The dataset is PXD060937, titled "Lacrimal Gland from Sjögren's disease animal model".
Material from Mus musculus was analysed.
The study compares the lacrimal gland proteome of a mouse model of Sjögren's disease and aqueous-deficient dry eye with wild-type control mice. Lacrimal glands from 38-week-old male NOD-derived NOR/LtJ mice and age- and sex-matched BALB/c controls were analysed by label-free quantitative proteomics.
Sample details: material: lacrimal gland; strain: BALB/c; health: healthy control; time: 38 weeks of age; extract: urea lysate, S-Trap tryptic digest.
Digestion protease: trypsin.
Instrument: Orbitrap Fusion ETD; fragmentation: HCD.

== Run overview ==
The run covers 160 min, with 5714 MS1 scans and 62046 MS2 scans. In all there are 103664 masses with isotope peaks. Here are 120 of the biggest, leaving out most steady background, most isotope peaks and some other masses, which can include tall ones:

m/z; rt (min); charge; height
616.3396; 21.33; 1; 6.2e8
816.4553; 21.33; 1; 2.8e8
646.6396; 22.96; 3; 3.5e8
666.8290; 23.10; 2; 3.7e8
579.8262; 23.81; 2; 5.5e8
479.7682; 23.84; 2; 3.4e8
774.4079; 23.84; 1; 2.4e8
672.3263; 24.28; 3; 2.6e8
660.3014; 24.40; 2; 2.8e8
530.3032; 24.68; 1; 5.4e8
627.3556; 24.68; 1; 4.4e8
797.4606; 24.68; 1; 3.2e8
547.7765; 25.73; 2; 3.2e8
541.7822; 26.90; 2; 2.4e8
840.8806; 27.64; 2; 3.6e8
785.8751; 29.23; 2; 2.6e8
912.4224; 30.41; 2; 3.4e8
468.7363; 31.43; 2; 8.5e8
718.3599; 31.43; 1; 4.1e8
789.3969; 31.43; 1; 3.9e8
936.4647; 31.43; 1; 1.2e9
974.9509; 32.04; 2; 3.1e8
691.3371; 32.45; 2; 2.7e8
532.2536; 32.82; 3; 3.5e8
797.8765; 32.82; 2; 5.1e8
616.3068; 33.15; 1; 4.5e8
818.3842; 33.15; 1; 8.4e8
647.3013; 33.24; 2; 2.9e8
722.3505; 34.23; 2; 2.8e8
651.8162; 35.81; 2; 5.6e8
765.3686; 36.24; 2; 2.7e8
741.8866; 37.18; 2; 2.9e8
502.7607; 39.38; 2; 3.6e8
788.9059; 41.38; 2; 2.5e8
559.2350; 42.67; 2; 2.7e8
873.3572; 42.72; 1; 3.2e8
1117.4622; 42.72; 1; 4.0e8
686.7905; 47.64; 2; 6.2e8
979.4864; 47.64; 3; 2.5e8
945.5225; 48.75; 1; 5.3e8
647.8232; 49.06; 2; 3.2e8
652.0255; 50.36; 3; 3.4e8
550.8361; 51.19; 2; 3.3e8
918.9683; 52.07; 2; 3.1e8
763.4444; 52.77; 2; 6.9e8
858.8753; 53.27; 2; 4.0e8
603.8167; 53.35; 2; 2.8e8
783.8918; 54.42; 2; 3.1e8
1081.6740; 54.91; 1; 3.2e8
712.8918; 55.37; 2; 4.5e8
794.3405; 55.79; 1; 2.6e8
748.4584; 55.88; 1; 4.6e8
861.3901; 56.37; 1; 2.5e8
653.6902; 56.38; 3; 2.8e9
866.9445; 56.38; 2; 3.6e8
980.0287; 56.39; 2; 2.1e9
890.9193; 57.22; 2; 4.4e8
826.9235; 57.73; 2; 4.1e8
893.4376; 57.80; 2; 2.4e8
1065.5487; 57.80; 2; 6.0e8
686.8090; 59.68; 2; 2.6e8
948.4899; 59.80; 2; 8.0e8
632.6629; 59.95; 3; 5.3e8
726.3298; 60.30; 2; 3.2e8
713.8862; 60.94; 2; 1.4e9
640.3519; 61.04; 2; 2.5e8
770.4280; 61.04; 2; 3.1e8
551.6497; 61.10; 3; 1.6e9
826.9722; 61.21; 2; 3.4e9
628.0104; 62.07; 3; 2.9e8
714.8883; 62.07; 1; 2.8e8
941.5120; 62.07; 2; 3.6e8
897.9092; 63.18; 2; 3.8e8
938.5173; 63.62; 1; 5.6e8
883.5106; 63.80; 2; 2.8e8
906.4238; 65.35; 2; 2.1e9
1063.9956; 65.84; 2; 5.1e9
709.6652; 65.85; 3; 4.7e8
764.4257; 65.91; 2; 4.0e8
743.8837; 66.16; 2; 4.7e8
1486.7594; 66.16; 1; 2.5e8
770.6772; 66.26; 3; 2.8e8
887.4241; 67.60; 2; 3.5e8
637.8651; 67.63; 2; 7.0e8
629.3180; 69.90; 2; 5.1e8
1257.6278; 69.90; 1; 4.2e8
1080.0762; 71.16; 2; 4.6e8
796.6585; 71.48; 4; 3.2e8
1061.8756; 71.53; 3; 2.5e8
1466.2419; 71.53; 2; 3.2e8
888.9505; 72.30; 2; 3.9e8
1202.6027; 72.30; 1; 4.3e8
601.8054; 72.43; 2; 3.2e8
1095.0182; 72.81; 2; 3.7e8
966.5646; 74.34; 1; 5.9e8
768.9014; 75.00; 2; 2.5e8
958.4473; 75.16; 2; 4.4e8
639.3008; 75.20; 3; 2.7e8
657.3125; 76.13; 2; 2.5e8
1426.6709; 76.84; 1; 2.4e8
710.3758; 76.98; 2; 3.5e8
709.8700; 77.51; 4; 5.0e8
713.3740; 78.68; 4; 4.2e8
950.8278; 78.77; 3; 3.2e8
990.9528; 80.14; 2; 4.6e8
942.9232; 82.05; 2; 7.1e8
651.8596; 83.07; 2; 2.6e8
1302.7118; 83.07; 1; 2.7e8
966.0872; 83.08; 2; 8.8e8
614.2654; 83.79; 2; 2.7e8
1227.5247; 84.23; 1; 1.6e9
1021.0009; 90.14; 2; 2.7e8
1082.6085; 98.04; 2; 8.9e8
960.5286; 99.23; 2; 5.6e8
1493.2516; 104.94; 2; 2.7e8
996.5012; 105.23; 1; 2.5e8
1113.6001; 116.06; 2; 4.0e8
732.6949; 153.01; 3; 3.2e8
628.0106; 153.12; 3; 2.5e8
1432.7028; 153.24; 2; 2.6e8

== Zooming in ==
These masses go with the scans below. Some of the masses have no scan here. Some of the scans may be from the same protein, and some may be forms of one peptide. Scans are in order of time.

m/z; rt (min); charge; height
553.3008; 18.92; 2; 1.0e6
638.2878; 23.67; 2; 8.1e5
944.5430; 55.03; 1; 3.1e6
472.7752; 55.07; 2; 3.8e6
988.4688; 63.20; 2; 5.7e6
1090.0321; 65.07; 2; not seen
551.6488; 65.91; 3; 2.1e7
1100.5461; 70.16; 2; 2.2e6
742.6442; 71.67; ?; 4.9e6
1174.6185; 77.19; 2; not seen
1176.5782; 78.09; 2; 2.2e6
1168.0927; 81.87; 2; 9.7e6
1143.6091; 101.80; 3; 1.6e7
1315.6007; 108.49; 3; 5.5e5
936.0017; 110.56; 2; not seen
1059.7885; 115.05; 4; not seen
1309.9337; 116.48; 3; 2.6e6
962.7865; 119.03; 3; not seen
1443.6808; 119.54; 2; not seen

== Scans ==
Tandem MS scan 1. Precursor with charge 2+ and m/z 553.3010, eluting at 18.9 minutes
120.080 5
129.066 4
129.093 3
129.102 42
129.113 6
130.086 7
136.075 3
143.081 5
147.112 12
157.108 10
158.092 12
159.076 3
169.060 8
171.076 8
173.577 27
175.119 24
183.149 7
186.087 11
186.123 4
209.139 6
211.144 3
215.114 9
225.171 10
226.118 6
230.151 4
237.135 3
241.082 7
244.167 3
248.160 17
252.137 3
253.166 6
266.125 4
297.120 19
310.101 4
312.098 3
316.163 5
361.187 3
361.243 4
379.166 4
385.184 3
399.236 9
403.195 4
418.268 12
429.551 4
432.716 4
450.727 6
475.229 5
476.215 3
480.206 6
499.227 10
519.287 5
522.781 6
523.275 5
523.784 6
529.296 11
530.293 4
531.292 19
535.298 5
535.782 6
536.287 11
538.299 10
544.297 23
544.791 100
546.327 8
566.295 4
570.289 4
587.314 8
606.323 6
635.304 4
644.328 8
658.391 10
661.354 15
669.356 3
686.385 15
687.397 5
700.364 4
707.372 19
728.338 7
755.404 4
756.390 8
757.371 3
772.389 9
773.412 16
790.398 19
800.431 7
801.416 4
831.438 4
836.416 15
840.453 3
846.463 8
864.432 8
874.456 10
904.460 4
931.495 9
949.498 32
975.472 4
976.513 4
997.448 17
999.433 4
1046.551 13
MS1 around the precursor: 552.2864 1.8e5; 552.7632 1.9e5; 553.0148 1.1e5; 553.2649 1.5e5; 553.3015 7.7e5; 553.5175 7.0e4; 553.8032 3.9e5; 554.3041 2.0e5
Fragment assignments:
m/z 129.113: a1
m/z 157.108: y1-H2O
m/z 158.092: y1-NH3
m/z 175.119: y1
m/z 215.114: y2-NH3
m/z 253.166: b2-NH3
m/z 316.163: y3-NH3
m/z 399.236: b3
m/z 403.195: y4-NH3
m/z 519.287: y5
m/z 544.297: precursor-H2O++
m/z 544.791: precursor-NH3++
m/z 570.289: b5-NH3
m/z 587.314: b5
m/z 606.323: y6
m/z 658.391: a6
m/z 669.356: b6-NH3
m/z 686.385: b6
m/z 707.372: y7
m/z 755.404: b7-H2O
m/z 756.390: b7-NH3
m/z 773.412: b7
m/z 836.416: y8
m/z 874.456: b8
m/z 931.495: b9
m/z 949.498: y9
Best hit: RLETSVSTGR (prob. 0.99)

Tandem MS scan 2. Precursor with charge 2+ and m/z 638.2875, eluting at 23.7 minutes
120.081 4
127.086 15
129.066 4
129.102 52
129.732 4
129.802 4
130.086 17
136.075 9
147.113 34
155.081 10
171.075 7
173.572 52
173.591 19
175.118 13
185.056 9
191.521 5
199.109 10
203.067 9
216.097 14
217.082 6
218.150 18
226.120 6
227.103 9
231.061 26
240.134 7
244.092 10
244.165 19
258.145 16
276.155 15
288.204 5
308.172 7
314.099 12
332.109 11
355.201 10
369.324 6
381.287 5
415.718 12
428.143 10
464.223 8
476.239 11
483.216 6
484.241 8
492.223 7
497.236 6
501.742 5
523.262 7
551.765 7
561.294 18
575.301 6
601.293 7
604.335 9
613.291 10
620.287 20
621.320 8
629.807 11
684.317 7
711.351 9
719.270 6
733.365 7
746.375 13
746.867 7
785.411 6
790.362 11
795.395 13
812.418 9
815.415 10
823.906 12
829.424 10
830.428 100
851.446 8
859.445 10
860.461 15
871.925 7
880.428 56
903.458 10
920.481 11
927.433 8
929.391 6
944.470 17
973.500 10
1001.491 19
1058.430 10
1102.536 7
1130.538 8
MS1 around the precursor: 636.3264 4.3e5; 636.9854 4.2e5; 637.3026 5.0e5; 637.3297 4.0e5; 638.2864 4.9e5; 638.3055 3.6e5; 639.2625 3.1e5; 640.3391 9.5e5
Fragment assignments:
m/z 129.102: y1-H2O
m/z 130.086: y1-NH3
m/z 147.113: y1
m/z 203.067: a2
m/z 218.150: y2
m/z 231.061: b2
m/z 314.099: b3-H2O
m/z 332.109: b3
m/z 355.201: internal PEK
m/z 415.718: y7++
m/z 428.143: b4-H2O
m/z 464.223: y8-NH3++
m/z 476.239: y4
m/z 484.241: internal PEKE
m/z 523.262: y9++
m/z 604.335: y5
m/z 684.317: internal PEKEEA
m/z 733.365: y6
m/z 812.418: y7-H2O
m/z 830.428: y7
m/z 927.433: y8-NH3
m/z 929.391: b8
m/z 944.470: y8
m/z 1058.430: b9
Best hit: DDTNPEKEEAK (prob. 0.99)

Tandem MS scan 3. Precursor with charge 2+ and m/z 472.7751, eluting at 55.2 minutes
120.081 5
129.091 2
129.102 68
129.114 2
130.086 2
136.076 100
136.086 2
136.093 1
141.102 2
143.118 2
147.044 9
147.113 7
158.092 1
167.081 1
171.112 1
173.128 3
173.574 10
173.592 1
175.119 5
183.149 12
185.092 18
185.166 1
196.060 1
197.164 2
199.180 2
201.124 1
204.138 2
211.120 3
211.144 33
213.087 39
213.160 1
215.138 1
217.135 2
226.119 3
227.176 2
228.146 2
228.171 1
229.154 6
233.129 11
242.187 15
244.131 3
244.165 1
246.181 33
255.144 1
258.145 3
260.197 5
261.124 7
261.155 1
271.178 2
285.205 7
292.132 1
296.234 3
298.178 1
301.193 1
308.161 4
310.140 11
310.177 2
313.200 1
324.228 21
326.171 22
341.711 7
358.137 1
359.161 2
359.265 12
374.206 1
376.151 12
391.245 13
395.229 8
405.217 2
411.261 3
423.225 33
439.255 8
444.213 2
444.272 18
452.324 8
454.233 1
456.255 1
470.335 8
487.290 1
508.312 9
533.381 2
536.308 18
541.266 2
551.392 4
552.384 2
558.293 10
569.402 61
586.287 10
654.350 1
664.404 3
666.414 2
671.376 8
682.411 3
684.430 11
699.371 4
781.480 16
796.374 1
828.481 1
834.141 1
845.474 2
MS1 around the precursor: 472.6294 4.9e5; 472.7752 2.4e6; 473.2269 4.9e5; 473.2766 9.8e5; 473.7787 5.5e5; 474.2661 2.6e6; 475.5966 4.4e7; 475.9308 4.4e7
Fragment assignments:
m/z 136.076: imm Y
m/z 228.171: y2-H2O
m/z 229.154: y2-NH3
m/z 233.129: a2
m/z 246.181: y2
m/z 261.124: b2
m/z 285.205: y5++
m/z 310.140: internal PDP
m/z 324.228: internal PLI
m/z 326.171: internal DPL
m/z 358.137: b3-H2O
m/z 359.265: y3
m/z 376.151: b3
m/z 391.245: y7++
m/z 423.225: internal PDPL
m/z 439.255: internal DPLI
m/z 452.324: internal PLIK
m/z 536.308: internal PDPLI
m/z 558.293: a5
m/z 569.402: y5
m/z 586.287: b5
m/z 664.404: internal PDPLIK
m/z 666.414: y6-H2O
m/z 671.376: a6
m/z 684.430: y6
m/z 699.371: b6
m/z 781.480: y7
Best hit: YPDPLIKV (prob. 0.95)

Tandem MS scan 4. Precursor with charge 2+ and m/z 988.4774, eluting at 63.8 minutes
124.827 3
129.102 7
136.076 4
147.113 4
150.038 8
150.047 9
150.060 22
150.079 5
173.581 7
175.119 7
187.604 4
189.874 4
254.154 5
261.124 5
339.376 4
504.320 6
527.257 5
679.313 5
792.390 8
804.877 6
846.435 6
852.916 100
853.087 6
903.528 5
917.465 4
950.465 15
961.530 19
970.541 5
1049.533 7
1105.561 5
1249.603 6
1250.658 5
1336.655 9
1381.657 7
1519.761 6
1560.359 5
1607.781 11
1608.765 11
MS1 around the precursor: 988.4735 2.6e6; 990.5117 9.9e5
Fragment assignments:
m/z 175.119: y1
m/z 254.154: b3-H2O
m/z 679.313: y5
m/z 792.390: y6
m/z 852.916: y16++
m/z 950.465: y8
m/z 1049.533: y9
m/z 1249.603: y11
m/z 1336.655: y12
m/z 1607.781: y15
Best hit: ASLPPSSSAEVSAIQC(mmts)NIR (prob. 0.99)

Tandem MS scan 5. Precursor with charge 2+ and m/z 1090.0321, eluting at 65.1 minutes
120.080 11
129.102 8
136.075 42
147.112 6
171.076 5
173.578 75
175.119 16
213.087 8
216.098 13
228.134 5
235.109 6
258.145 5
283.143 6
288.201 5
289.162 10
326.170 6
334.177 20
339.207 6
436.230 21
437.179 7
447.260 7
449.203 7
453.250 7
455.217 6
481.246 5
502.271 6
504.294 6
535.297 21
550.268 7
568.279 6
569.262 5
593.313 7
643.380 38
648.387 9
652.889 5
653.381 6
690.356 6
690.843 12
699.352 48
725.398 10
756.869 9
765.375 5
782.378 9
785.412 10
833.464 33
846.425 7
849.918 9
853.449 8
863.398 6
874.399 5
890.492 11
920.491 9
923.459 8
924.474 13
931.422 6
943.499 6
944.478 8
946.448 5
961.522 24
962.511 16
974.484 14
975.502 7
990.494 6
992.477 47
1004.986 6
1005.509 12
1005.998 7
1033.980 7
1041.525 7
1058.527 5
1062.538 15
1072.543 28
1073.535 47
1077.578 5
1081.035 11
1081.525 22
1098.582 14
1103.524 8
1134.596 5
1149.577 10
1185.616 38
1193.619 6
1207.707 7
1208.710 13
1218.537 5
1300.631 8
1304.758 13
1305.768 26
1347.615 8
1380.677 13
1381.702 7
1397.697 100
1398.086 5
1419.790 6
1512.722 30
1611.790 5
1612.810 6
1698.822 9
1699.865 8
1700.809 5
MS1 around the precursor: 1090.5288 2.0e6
Fragment assignments:
m/z 120.080: imm F
m/z 136.075: imm Y
m/z 175.119: y1
m/z 213.087: internal DP
m/z 235.109: internal FS
m/z 289.162: y2
m/z 334.177: b3
m/z 436.230: y3
m/z 437.179: internal PDSH
m/z 449.203: internal FSVD
m/z 453.250: a4
m/z 481.246: b4
m/z 535.297: y4
m/z 550.268: b5-H2O
m/z 568.279: b5
m/z 593.313: y10++
m/z 648.387: y5
m/z 690.843: y12-NH3++
m/z 699.352: y12++
m/z 756.869: y13++
m/z 782.378: b7
m/z 833.464: y7
m/z 849.918: y15++
m/z 923.459: y16++
m/z 961.522: y8
m/z 1004.986: y17++
m/z 1081.035: precursor-H2O++
m/z 1081.525: precursor-NH3++
m/z 1098.582: y9
m/z 1185.616: y10
m/z 1218.537: b11
m/z 1300.631: y11
m/z 1380.677: y12-NH3
m/z 1397.697: y12
m/z 1512.722: y13
m/z 1611.790: y14
m/z 1698.822: y15
Best hit: LGYFSVDPDSHQGQIVFNR (prob. 0.99)
Looks chimeric with: AAYPDLENPPLIVTPSQQPK, 2+, precursor 1089.57. Ions: y1 147.112, y7 785.412, b8 874.399, y11 1207.707, y12 1304.758

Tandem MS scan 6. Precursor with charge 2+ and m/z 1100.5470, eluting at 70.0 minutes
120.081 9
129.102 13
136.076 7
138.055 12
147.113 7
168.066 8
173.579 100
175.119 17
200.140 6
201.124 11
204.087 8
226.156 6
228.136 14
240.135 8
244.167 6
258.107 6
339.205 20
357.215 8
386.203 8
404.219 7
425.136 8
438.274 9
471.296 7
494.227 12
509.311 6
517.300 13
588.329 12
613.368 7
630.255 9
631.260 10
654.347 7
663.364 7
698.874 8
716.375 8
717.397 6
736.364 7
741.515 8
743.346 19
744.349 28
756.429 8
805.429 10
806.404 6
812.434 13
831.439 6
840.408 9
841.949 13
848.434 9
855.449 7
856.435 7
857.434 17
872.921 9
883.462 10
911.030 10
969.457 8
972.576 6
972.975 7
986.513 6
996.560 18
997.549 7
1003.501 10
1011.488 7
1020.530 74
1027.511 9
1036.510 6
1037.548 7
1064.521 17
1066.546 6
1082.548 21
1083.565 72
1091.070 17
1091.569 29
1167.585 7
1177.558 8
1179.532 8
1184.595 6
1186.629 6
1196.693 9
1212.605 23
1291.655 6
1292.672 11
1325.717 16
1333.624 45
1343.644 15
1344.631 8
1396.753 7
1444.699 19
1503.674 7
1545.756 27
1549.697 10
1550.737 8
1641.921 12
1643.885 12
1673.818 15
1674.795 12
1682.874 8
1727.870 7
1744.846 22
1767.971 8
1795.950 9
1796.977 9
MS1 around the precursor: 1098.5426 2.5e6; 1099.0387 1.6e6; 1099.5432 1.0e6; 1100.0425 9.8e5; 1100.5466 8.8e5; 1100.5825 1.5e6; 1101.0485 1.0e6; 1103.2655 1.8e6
Fragment assignments:
m/z 129.102: a2
m/z 175.119: y1
m/z 339.205: b4-H2O
m/z 357.215: b4
m/z 438.274: b5-H2O
m/z 494.227: y4
m/z 509.311: b6-H2O
m/z 736.364: y6
m/z 756.429: b8
m/z 831.439: y7-H2O
m/z 872.921: y15++
m/z 969.457: y8-NH3
m/z 972.975: y17++
m/z 986.513: y8
m/z 1066.546: y9-NH3
m/z 1083.565: y9
m/z 1091.569: precursor-H2O++
m/z 1212.605: y10
m/z 1343.644: y11
m/z 1444.699: y12
m/z 1545.756: y13
m/z 1673.818: y14
m/z 1744.846: y15
Best hit: VGVTVAQTTMEPHLLEAC(mmts)VR (prob. 0.90)

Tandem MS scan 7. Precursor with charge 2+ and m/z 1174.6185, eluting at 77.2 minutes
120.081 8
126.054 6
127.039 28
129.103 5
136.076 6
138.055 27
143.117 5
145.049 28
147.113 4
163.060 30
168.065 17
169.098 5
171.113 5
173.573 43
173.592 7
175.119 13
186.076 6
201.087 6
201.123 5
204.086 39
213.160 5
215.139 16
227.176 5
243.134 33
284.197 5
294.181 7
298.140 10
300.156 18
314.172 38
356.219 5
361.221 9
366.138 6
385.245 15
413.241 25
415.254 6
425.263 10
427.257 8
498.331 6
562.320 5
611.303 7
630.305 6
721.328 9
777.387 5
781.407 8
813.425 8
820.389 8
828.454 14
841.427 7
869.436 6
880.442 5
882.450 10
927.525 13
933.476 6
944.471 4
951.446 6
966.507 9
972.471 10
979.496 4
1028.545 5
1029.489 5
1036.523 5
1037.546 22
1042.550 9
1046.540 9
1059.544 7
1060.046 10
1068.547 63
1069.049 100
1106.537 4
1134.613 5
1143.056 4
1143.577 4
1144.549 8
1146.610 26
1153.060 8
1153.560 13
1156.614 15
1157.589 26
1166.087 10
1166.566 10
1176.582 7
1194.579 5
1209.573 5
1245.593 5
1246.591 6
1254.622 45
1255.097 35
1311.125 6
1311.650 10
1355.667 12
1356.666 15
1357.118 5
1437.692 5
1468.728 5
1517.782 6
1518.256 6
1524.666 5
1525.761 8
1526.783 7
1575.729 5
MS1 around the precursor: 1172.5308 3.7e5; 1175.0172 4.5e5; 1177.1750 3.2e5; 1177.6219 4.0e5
Fragment assignments:
m/z 175.119: y1
m/z 213.160: b2
m/z 294.181: internal PPV
m/z 300.156: internal EGL
m/z 361.221: y3
m/z 611.303: internal PPVSTE
m/z 828.454: y8
m/z 869.436: y17-H2O++
m/z 927.525: y9
m/z 1042.550: y10
m/z 1059.544: y21-H2O++
m/z 1060.046: y21-NH3++
m/z 1068.547: y21++
m/z 1069.049: y21++ isotope
m/z 1157.589: y11
m/z 1166.087: precursor-NH3++
m/z 1254.622: y12
m/z 1355.667: y13
m/z 1356.666: y13 isotope
m/z 1525.761: y15
Best hit: VLPPVSTEGLTPDDVPALADSVR (prob. 0.90)

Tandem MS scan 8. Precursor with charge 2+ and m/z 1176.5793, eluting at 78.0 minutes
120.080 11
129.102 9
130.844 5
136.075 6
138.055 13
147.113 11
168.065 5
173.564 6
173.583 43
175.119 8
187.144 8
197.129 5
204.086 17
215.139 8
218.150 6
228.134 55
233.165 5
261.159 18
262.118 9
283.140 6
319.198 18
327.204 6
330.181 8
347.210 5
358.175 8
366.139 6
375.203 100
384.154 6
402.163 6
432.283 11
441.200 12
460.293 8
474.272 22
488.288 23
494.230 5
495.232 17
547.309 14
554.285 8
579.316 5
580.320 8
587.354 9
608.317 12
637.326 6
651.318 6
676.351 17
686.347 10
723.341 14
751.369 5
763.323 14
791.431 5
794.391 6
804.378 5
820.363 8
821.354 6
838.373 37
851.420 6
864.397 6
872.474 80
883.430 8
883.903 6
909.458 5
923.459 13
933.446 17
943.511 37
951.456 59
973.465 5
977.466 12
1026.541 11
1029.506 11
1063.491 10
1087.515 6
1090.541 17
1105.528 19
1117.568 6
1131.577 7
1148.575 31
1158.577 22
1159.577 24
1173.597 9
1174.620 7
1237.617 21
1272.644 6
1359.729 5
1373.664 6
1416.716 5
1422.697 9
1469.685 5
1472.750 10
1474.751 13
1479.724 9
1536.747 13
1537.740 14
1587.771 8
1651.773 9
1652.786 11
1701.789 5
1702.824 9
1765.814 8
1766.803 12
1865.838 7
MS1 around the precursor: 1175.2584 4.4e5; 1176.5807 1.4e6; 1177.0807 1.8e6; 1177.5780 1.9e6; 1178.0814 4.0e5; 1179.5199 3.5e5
Fragment assignments:
m/z 120.080: imm F
m/z 129.102: y1-H2O
m/z 147.113: y1
m/z 218.150: y2
m/z 228.134: b2
m/z 319.198: y3
m/z 327.204: internal LVN
m/z 347.210: a3
m/z 358.175: b3-NH3
m/z 375.203: b3
m/z 432.283: y4
m/z 441.200: internal PVED
m/z 460.293: a4
m/z 474.272: internal NFLV
m/z 488.288: b4
m/z 547.309: y5
m/z 554.285: internal PVEDI
m/z 587.354: b5
m/z 676.351: y6
m/z 872.474: y8
m/z 943.511: y9
m/z 1090.541: y10
m/z 1237.617: y11
m/z 1422.697: y13
m/z 1472.750: y15-CH4SO
m/z 1479.724: y14
m/z 1536.747: y15
m/z 1537.740: y15 isotope
m/z 1587.771: y16-CH4SO
m/z 1651.773: y16
m/z 1652.786: y16 isotope
m/z 1765.814: y17
m/z 1766.803: y17 isotope
Best hit: INFLVNN(deam)GGGQFM(ox)APVEDITAK (prob. 0.95)

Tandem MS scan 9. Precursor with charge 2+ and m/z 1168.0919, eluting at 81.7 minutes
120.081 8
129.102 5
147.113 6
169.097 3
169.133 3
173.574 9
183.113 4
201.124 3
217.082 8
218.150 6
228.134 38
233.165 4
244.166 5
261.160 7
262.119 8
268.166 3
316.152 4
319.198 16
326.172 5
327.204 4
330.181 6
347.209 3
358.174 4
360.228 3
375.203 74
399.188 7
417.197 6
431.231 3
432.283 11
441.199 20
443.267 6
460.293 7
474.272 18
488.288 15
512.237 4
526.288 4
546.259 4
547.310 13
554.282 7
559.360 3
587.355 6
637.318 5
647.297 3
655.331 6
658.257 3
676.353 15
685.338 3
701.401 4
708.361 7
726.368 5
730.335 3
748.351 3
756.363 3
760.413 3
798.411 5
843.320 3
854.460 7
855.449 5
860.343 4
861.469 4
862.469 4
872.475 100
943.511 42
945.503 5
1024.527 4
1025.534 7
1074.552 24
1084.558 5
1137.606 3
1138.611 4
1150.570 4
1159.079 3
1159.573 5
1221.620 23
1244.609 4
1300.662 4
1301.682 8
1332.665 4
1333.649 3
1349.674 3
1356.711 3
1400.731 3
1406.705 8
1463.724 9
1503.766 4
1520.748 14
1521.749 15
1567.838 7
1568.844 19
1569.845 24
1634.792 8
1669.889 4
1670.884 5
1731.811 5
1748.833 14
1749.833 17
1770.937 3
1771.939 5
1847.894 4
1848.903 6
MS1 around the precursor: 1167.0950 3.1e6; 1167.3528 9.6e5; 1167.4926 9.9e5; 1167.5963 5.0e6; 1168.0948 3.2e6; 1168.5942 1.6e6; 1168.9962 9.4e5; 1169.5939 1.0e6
Compared with scan 8, the neutral mass is about 16.97 Da lighter. Shared peaks include that scan's b5, y1, y2, y3, y4, y5, y6 and y9. Shifted by that mass: that scan's y16 to 1634.792, y17 to 1748.833.
Fragment assignments:
m/z 120.081: imm F
m/z 129.102: y1-H2O
m/z 147.113: y1
m/z 169.097: internal AP
m/z 201.124: y2-NH3
m/z 218.150: y2
m/z 228.134: b2
m/z 233.165: internal FL-CO
m/z 261.160: internal FL
m/z 262.119: internal NF
m/z 268.166: internal APV
m/z 319.198: y3
m/z 326.172: internal PVE
m/z 327.204: internal LVN
m/z 347.209: a3
m/z 358.174: b3-NH3
m/z 360.228: internal FLV
m/z 375.203: b3
m/z 432.283: y4
m/z 441.199: internal PVED
m/z 460.293: a4
m/z 474.272: internal NFLV
m/z 488.288: b4
m/z 547.310: y5
m/z 554.282: internal PVEDI
m/z 559.360: a5
m/z 587.355: b5
m/z 655.331: internal PVEDIT
m/z 676.353: y6
m/z 701.401: b6
m/z 798.411: b7-NH3
m/z 854.460: b8-H2O
m/z 943.511: y9
m/z 1074.552: y10
m/z 1159.079: precursor-H2O++
m/z 1159.573: precursor-NH3++
m/z 1221.620: y11
m/z 1244.609: b12-NH3
m/z 1332.665: y12-NH3
m/z 1349.674: y12
m/z 1406.705: y13
m/z 1463.724: b14
m/z 1520.748: y15
m/z 1521.749: y15 isotope
m/z 1634.792: y16
m/z 1731.811: y17-NH3
m/z 1748.833: y17
m/z 1749.833: y17 isotope
m/z 1847.894: y18
m/z 1848.903: y18 isotope
Best hit: INFLVNNGGGQFMAPVEDITAK (prob. 0.99)
Looks chimeric with: SEVTFTTPAVYIYTSGTTGLPK, 2+, precursor 1167.10. Ions: b2 217.082, y2 244.166, b3 316.152, b4 417.197, y9 861.469, y10 1024.527, y15 1567.838

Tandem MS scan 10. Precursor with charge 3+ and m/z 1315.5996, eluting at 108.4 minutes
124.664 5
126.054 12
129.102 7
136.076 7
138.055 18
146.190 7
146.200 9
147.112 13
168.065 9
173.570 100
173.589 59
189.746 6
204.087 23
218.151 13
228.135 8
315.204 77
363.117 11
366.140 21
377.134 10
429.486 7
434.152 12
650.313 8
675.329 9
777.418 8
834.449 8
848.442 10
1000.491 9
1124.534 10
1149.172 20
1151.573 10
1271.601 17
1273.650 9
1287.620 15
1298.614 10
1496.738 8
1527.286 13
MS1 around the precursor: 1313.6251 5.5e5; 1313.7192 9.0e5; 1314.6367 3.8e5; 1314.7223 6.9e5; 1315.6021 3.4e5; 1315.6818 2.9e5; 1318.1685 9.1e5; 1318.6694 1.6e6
Fragment assignments:
m/z 129.102: y1-H2O
m/z 136.076: imm Y
m/z 147.112: y1
m/z 218.151: y2
m/z 228.135: b2
m/z 315.204: y3
m/z 363.117: internal NC(mmts)V
m/z 377.134: b3
m/z 434.152: internal NC(mmts)VA
m/z 777.418: y7
m/z 848.442: y8
m/z 1124.534: y10
m/z 1271.601: y11
Best hit: INC(mmts)VAPGTIYSQTAVDNYGEMGQTLFEM(ox)AFDSIPAK as its M+1 isotope (prob. 0.85)

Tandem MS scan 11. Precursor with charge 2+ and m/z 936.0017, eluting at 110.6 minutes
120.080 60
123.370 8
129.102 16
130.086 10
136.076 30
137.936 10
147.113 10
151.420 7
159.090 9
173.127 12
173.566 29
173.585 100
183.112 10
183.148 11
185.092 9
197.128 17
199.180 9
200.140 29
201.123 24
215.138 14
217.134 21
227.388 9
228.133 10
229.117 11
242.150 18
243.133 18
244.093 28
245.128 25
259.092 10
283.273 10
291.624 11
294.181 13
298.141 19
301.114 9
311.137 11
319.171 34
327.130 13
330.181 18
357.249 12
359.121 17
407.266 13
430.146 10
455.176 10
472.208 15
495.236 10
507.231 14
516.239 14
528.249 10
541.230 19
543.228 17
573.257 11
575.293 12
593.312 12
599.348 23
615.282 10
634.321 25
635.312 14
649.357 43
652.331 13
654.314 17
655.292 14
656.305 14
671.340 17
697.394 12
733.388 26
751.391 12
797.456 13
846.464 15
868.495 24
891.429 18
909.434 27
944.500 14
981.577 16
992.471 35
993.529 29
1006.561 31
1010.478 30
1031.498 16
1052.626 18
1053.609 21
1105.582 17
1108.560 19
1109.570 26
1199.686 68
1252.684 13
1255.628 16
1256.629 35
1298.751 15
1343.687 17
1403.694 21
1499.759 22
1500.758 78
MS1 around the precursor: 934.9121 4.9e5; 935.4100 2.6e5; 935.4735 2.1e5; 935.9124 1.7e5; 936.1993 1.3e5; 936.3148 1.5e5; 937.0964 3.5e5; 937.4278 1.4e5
Fragment assignments:
m/z 120.080: imm F
m/z 129.102: y1-H2O
m/z 130.086: y1-NH3
m/z 136.076: imm Y
m/z 147.113: y1
m/z 201.123: a2
m/z 229.117: b2
m/z 294.181: y2
m/z 359.121: internal DQD
m/z 407.266: y3
m/z 455.176: b4-NH3
m/z 472.208: b4
m/z 573.257: b5
m/z 654.314: b6-H2O
m/z 655.292: b6-NH3
m/z 797.456: y6
m/z 868.495: y7
m/z 981.577: y8
m/z 1199.686: y10
m/z 1298.751: y11
Best hit: LDQDTVFALANYILFK (prob. 0.99)

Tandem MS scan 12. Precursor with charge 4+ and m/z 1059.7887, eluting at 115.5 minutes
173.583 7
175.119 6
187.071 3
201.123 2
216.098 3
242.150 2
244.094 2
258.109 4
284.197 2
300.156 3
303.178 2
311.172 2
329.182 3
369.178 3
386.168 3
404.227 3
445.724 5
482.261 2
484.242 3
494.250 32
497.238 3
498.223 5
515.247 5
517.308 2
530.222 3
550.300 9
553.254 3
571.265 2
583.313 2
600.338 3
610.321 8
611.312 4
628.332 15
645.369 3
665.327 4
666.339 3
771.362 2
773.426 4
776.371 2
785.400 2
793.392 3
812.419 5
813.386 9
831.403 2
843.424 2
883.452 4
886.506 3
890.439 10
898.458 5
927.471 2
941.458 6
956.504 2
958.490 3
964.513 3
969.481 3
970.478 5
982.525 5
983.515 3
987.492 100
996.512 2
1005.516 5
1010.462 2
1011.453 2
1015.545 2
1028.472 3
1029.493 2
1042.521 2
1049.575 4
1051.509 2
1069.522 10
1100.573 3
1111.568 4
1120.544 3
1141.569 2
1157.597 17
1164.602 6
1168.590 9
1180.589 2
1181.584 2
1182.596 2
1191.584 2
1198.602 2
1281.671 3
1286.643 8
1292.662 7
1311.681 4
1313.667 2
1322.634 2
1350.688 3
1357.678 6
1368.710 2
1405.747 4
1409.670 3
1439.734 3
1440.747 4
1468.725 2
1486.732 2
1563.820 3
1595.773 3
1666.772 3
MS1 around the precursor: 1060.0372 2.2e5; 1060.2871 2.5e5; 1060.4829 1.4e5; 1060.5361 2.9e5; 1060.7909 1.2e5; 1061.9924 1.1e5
Fragment assignments:
m/z 175.119: y1
m/z 187.071: internal GE
m/z 201.123: internal SL
m/z 216.098: b2
m/z 242.150: internal LQ
m/z 244.094: internal QD
m/z 258.109: internal QE
m/z 300.156: internal LGE
m/z 311.172: b3-H2O
m/z 329.182: b3
m/z 369.178: b4-NH3
m/z 386.168: internal QEQ
m/z 445.724: y7++
m/z 484.242: internal PGTVE
m/z 494.250: y8++
m/z 497.238: b5-H2O
m/z 498.223: b5-NH3
m/z 515.247: b5
m/z 550.300: y4
m/z 600.338: a6
m/z 610.321: b6-H2O
m/z 628.332: b6
m/z 665.327: y5
m/z 793.392: y6
m/z 883.452: b9
m/z 890.439: y7
m/z 964.513: b10-H2O
m/z 969.481: y8-H2O
m/z 982.525: b10
m/z 987.492: y8
m/z 1100.573: y9
m/z 1111.568: b11
m/z 1157.597: y10
m/z 1180.589: b12-H2O
m/z 1181.584: b12-H2O isotope
m/z 1182.596: b12-H2O 2nd isotope
m/z 1198.602: b12
m/z 1286.643: y11
m/z 1311.681: b13
m/z 1357.678: y12
m/z 1439.734: b14
m/z 1440.747: b14 isotope
Best hit: QSLGELPGTVESLQEQVLSLLSQDQAQAEGLPPQDFLDR (prob. 0.99)

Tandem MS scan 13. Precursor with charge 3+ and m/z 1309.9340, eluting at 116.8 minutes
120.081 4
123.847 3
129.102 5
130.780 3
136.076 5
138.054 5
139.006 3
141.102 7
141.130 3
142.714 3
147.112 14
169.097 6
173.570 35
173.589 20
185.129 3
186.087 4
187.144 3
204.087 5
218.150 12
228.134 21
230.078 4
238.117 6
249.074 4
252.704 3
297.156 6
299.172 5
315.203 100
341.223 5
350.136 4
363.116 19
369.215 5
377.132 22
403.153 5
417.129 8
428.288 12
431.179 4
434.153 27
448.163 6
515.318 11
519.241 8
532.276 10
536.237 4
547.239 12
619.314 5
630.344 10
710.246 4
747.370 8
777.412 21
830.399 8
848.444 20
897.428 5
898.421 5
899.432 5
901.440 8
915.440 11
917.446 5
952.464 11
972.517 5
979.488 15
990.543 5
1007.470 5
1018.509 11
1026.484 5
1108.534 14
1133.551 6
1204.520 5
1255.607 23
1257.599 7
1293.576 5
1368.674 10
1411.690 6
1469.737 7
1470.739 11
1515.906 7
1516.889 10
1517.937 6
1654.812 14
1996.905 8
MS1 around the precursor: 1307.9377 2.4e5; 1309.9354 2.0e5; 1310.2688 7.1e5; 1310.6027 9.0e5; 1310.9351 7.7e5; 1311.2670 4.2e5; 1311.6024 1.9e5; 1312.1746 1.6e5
Fragment assignments:
m/z 120.081: imm F
m/z 129.102: y1-H2O
m/z 136.076: imm Y
m/z 141.102: internal AP-CO
m/z 147.112: y1
m/z 169.097: internal AP
m/z 186.087: internal GQ
m/z 218.150: y2
m/z 228.134: b2
m/z 230.078: internal DN
m/z 249.074: internal C(mmts)V
m/z 315.203: y3
m/z 350.136: internal YGE
m/z 363.116: internal NC(mmts)V
m/z 369.215: internal PGTI
m/z 377.132: b3
m/z 428.288: y4
m/z 434.153: internal NC(mmts)VA
m/z 515.318: y5
m/z 519.241: a5
m/z 532.276: internal PGTIY
m/z 547.239: b5
m/z 630.344: y6
m/z 777.412: y7
m/z 848.444: y8
m/z 897.428: b9-H2O
m/z 898.421: b9-NH3
m/z 899.432: b9-NH3 isotope
m/z 915.440: b9
m/z 979.488: y9
m/z 1108.534: y10
m/z 1255.607: y11
m/z 1293.576: b12
m/z 1368.674: y12
m/z 1469.737: y13
m/z 1470.739: y13 isotope
m/z 1654.812: y15
m/z 1996.905: b19-NH3
Best hit: INC(mmts)VAPGTIYSQTAVDNYGEMGQTLFEMAFDSIPAK (prob. 0.98)

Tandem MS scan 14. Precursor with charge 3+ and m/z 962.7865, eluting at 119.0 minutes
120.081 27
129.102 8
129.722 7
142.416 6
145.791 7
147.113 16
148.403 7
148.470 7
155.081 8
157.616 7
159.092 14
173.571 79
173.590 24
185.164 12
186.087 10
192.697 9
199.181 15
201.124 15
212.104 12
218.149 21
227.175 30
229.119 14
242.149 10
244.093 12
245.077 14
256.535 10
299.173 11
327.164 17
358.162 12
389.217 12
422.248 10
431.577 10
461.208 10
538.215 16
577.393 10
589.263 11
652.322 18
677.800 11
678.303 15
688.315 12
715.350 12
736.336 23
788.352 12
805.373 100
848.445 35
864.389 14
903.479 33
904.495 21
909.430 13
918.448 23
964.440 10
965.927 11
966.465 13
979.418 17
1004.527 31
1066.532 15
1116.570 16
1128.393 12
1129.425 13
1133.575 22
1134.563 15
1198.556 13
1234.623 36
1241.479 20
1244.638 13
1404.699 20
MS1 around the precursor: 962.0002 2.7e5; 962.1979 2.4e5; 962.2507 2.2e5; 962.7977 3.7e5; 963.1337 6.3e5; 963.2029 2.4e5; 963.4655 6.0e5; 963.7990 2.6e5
Fragment assignments:
m/z 120.081: imm F
m/z 129.102: y1-H2O
m/z 147.113: y1
m/z 201.124: y2-NH3
m/z 218.149: y2
m/z 242.149: internal AVA
m/z 299.173: internal IQG
m/z 327.164: internal PTQ
m/z 358.162: internal DLE
m/z 461.208: b4
m/z 589.263: b5
m/z 736.336: b6
m/z 864.389: b7
m/z 903.479: y9
m/z 979.418: b8
m/z 1004.527: y10
m/z 1128.393: b9
m/z 1133.575: y11
m/z 1234.623: y12
m/z 1241.479: b10
m/z 1404.699: y14
Best hit: FDPTQFQDC(mmts)IIQGLTETGTDLEAVAK (prob. 0.99)

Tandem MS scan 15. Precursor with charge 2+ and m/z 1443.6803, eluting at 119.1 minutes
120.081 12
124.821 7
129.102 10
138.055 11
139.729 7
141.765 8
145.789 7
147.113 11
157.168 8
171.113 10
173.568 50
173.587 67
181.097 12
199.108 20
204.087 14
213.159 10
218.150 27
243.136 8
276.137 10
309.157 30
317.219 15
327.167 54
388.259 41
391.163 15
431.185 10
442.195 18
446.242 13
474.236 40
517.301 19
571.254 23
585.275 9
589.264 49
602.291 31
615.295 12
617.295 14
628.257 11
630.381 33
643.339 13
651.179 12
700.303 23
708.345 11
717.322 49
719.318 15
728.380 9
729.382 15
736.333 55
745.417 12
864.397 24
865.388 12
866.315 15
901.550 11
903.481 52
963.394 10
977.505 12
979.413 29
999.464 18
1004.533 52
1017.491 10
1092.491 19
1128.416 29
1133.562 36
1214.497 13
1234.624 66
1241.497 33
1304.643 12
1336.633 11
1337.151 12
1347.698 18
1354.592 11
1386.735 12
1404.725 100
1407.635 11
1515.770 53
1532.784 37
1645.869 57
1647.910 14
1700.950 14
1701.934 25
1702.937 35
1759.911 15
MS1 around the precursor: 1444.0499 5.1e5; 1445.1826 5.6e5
The same neutral mass as scan 14, in a different charge state and at about the same time. The peaks in common include scan 14's b10, y1, y2, y9, y10, y11, y12 and y14.
Fragment assignments:
m/z 120.081: imm F
m/z 129.102: y1-H2O
m/z 147.113: y1
m/z 171.113: internal GL
m/z 181.097: internal PT-H2O
m/z 199.108: internal PT
m/z 218.150: y2
m/z 243.136: internal LE
m/z 276.137: internal QF
m/z 309.157: internal PTQ-H2O
m/z 317.219: y3
m/z 327.167: internal PTQ
m/z 388.259: y4
m/z 391.163: internal FQD
m/z 442.195: internal DPTQ
m/z 474.236: internal PTQF
m/z 517.301: y5
m/z 571.254: b5-H2O
m/z 589.264: b5
m/z 602.291: internal PTQFQ
m/z 630.381: y6
m/z 717.322: internal PTQFQD
m/z 728.380: y7-NH3
m/z 736.333: b6
m/z 745.417: y7
m/z 864.397: b7
m/z 903.481: y9
m/z 979.413: b8
m/z 1004.533: y10
m/z 1128.416: b9
m/z 1133.562: y11
m/z 1234.624: y12
m/z 1241.497: b10
m/z 1347.698: y13
m/z 1354.592: b11
m/z 1386.735: y14-H2O
m/z 1404.725: y14
m/z 1515.770: y15-NH3
m/z 1532.784: y15
m/z 1645.869: y16
Best hit: FDPTQFQDC(mmts)IIQGLTETGTDLEAVAK (prob. 0.99)

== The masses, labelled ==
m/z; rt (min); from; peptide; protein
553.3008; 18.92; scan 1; RLETSVSTGR; Pex11a
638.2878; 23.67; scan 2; DDTNPEKEEAK; Qars1
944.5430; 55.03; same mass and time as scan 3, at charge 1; YPDPLIKV; Rps4x
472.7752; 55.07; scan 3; YPDPLIKV; Rps4x
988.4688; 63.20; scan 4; ASLPPSSSAEVSAIQC(mmts)NIR; Pecr
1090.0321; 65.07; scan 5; LGYFSVDPDSHQGQIVFNR; Qars1
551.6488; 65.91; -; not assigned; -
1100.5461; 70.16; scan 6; VGVTVAQTTMEPHLLEAC(mmts)VR; Qars1
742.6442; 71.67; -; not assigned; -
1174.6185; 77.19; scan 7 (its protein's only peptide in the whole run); VLPPVSTEGLTPDDVPALADSVR; Agpat1 (rests on one peptide)
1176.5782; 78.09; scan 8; INFLVNN(deam)GGGQFM(ox)APVEDITAK; Pecr
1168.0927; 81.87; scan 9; INFLVNNGGGQFMAPVEDITAK; Pecr
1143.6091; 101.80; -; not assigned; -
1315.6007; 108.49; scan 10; INC(mmts)VAPGTIYSQTAVDNYGEMGQTLFEM(ox)AFDSIPAK as its M+1 isotope; Pecr
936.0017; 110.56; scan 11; LDQDTVFALANYILFK; Serpina1a (or a close relative)
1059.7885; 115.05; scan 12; QSLGELPGTVESLQEQVLSLLSQDQAQAEGLPPQDFLDR; Ckap4
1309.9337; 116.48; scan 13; INC(mmts)VAPGTIYSQTAVDNYGEMGQTLFEMAFDSIPAK; Pecr
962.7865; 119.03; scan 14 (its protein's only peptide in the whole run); FDPTQFQDC(mmts)IIQGLTETGTDLEAVAK; Bzw1 (rests on one peptide)
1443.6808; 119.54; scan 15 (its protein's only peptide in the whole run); FDPTQFQDC(mmts)IIQGLTETGTDLEAVAK; Bzw1 (rests on one peptide)

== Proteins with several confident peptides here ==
- Scans 2, 5 and 6: 3 peptides of Glutamine--tRNA ligase (Qars1, Q8BML9). These scans cover residues 303-313, 539-558 and 746-764 of its 775 residues.
- Scans 4, 8, 9, 10 and 13: 3 peptides of Peroxisomal trans-2-enoyl-CoA reductase (Pecr, Q99MZ7). These scans cover residues 64-82, 101-122 and 196-231 of its 303 residues.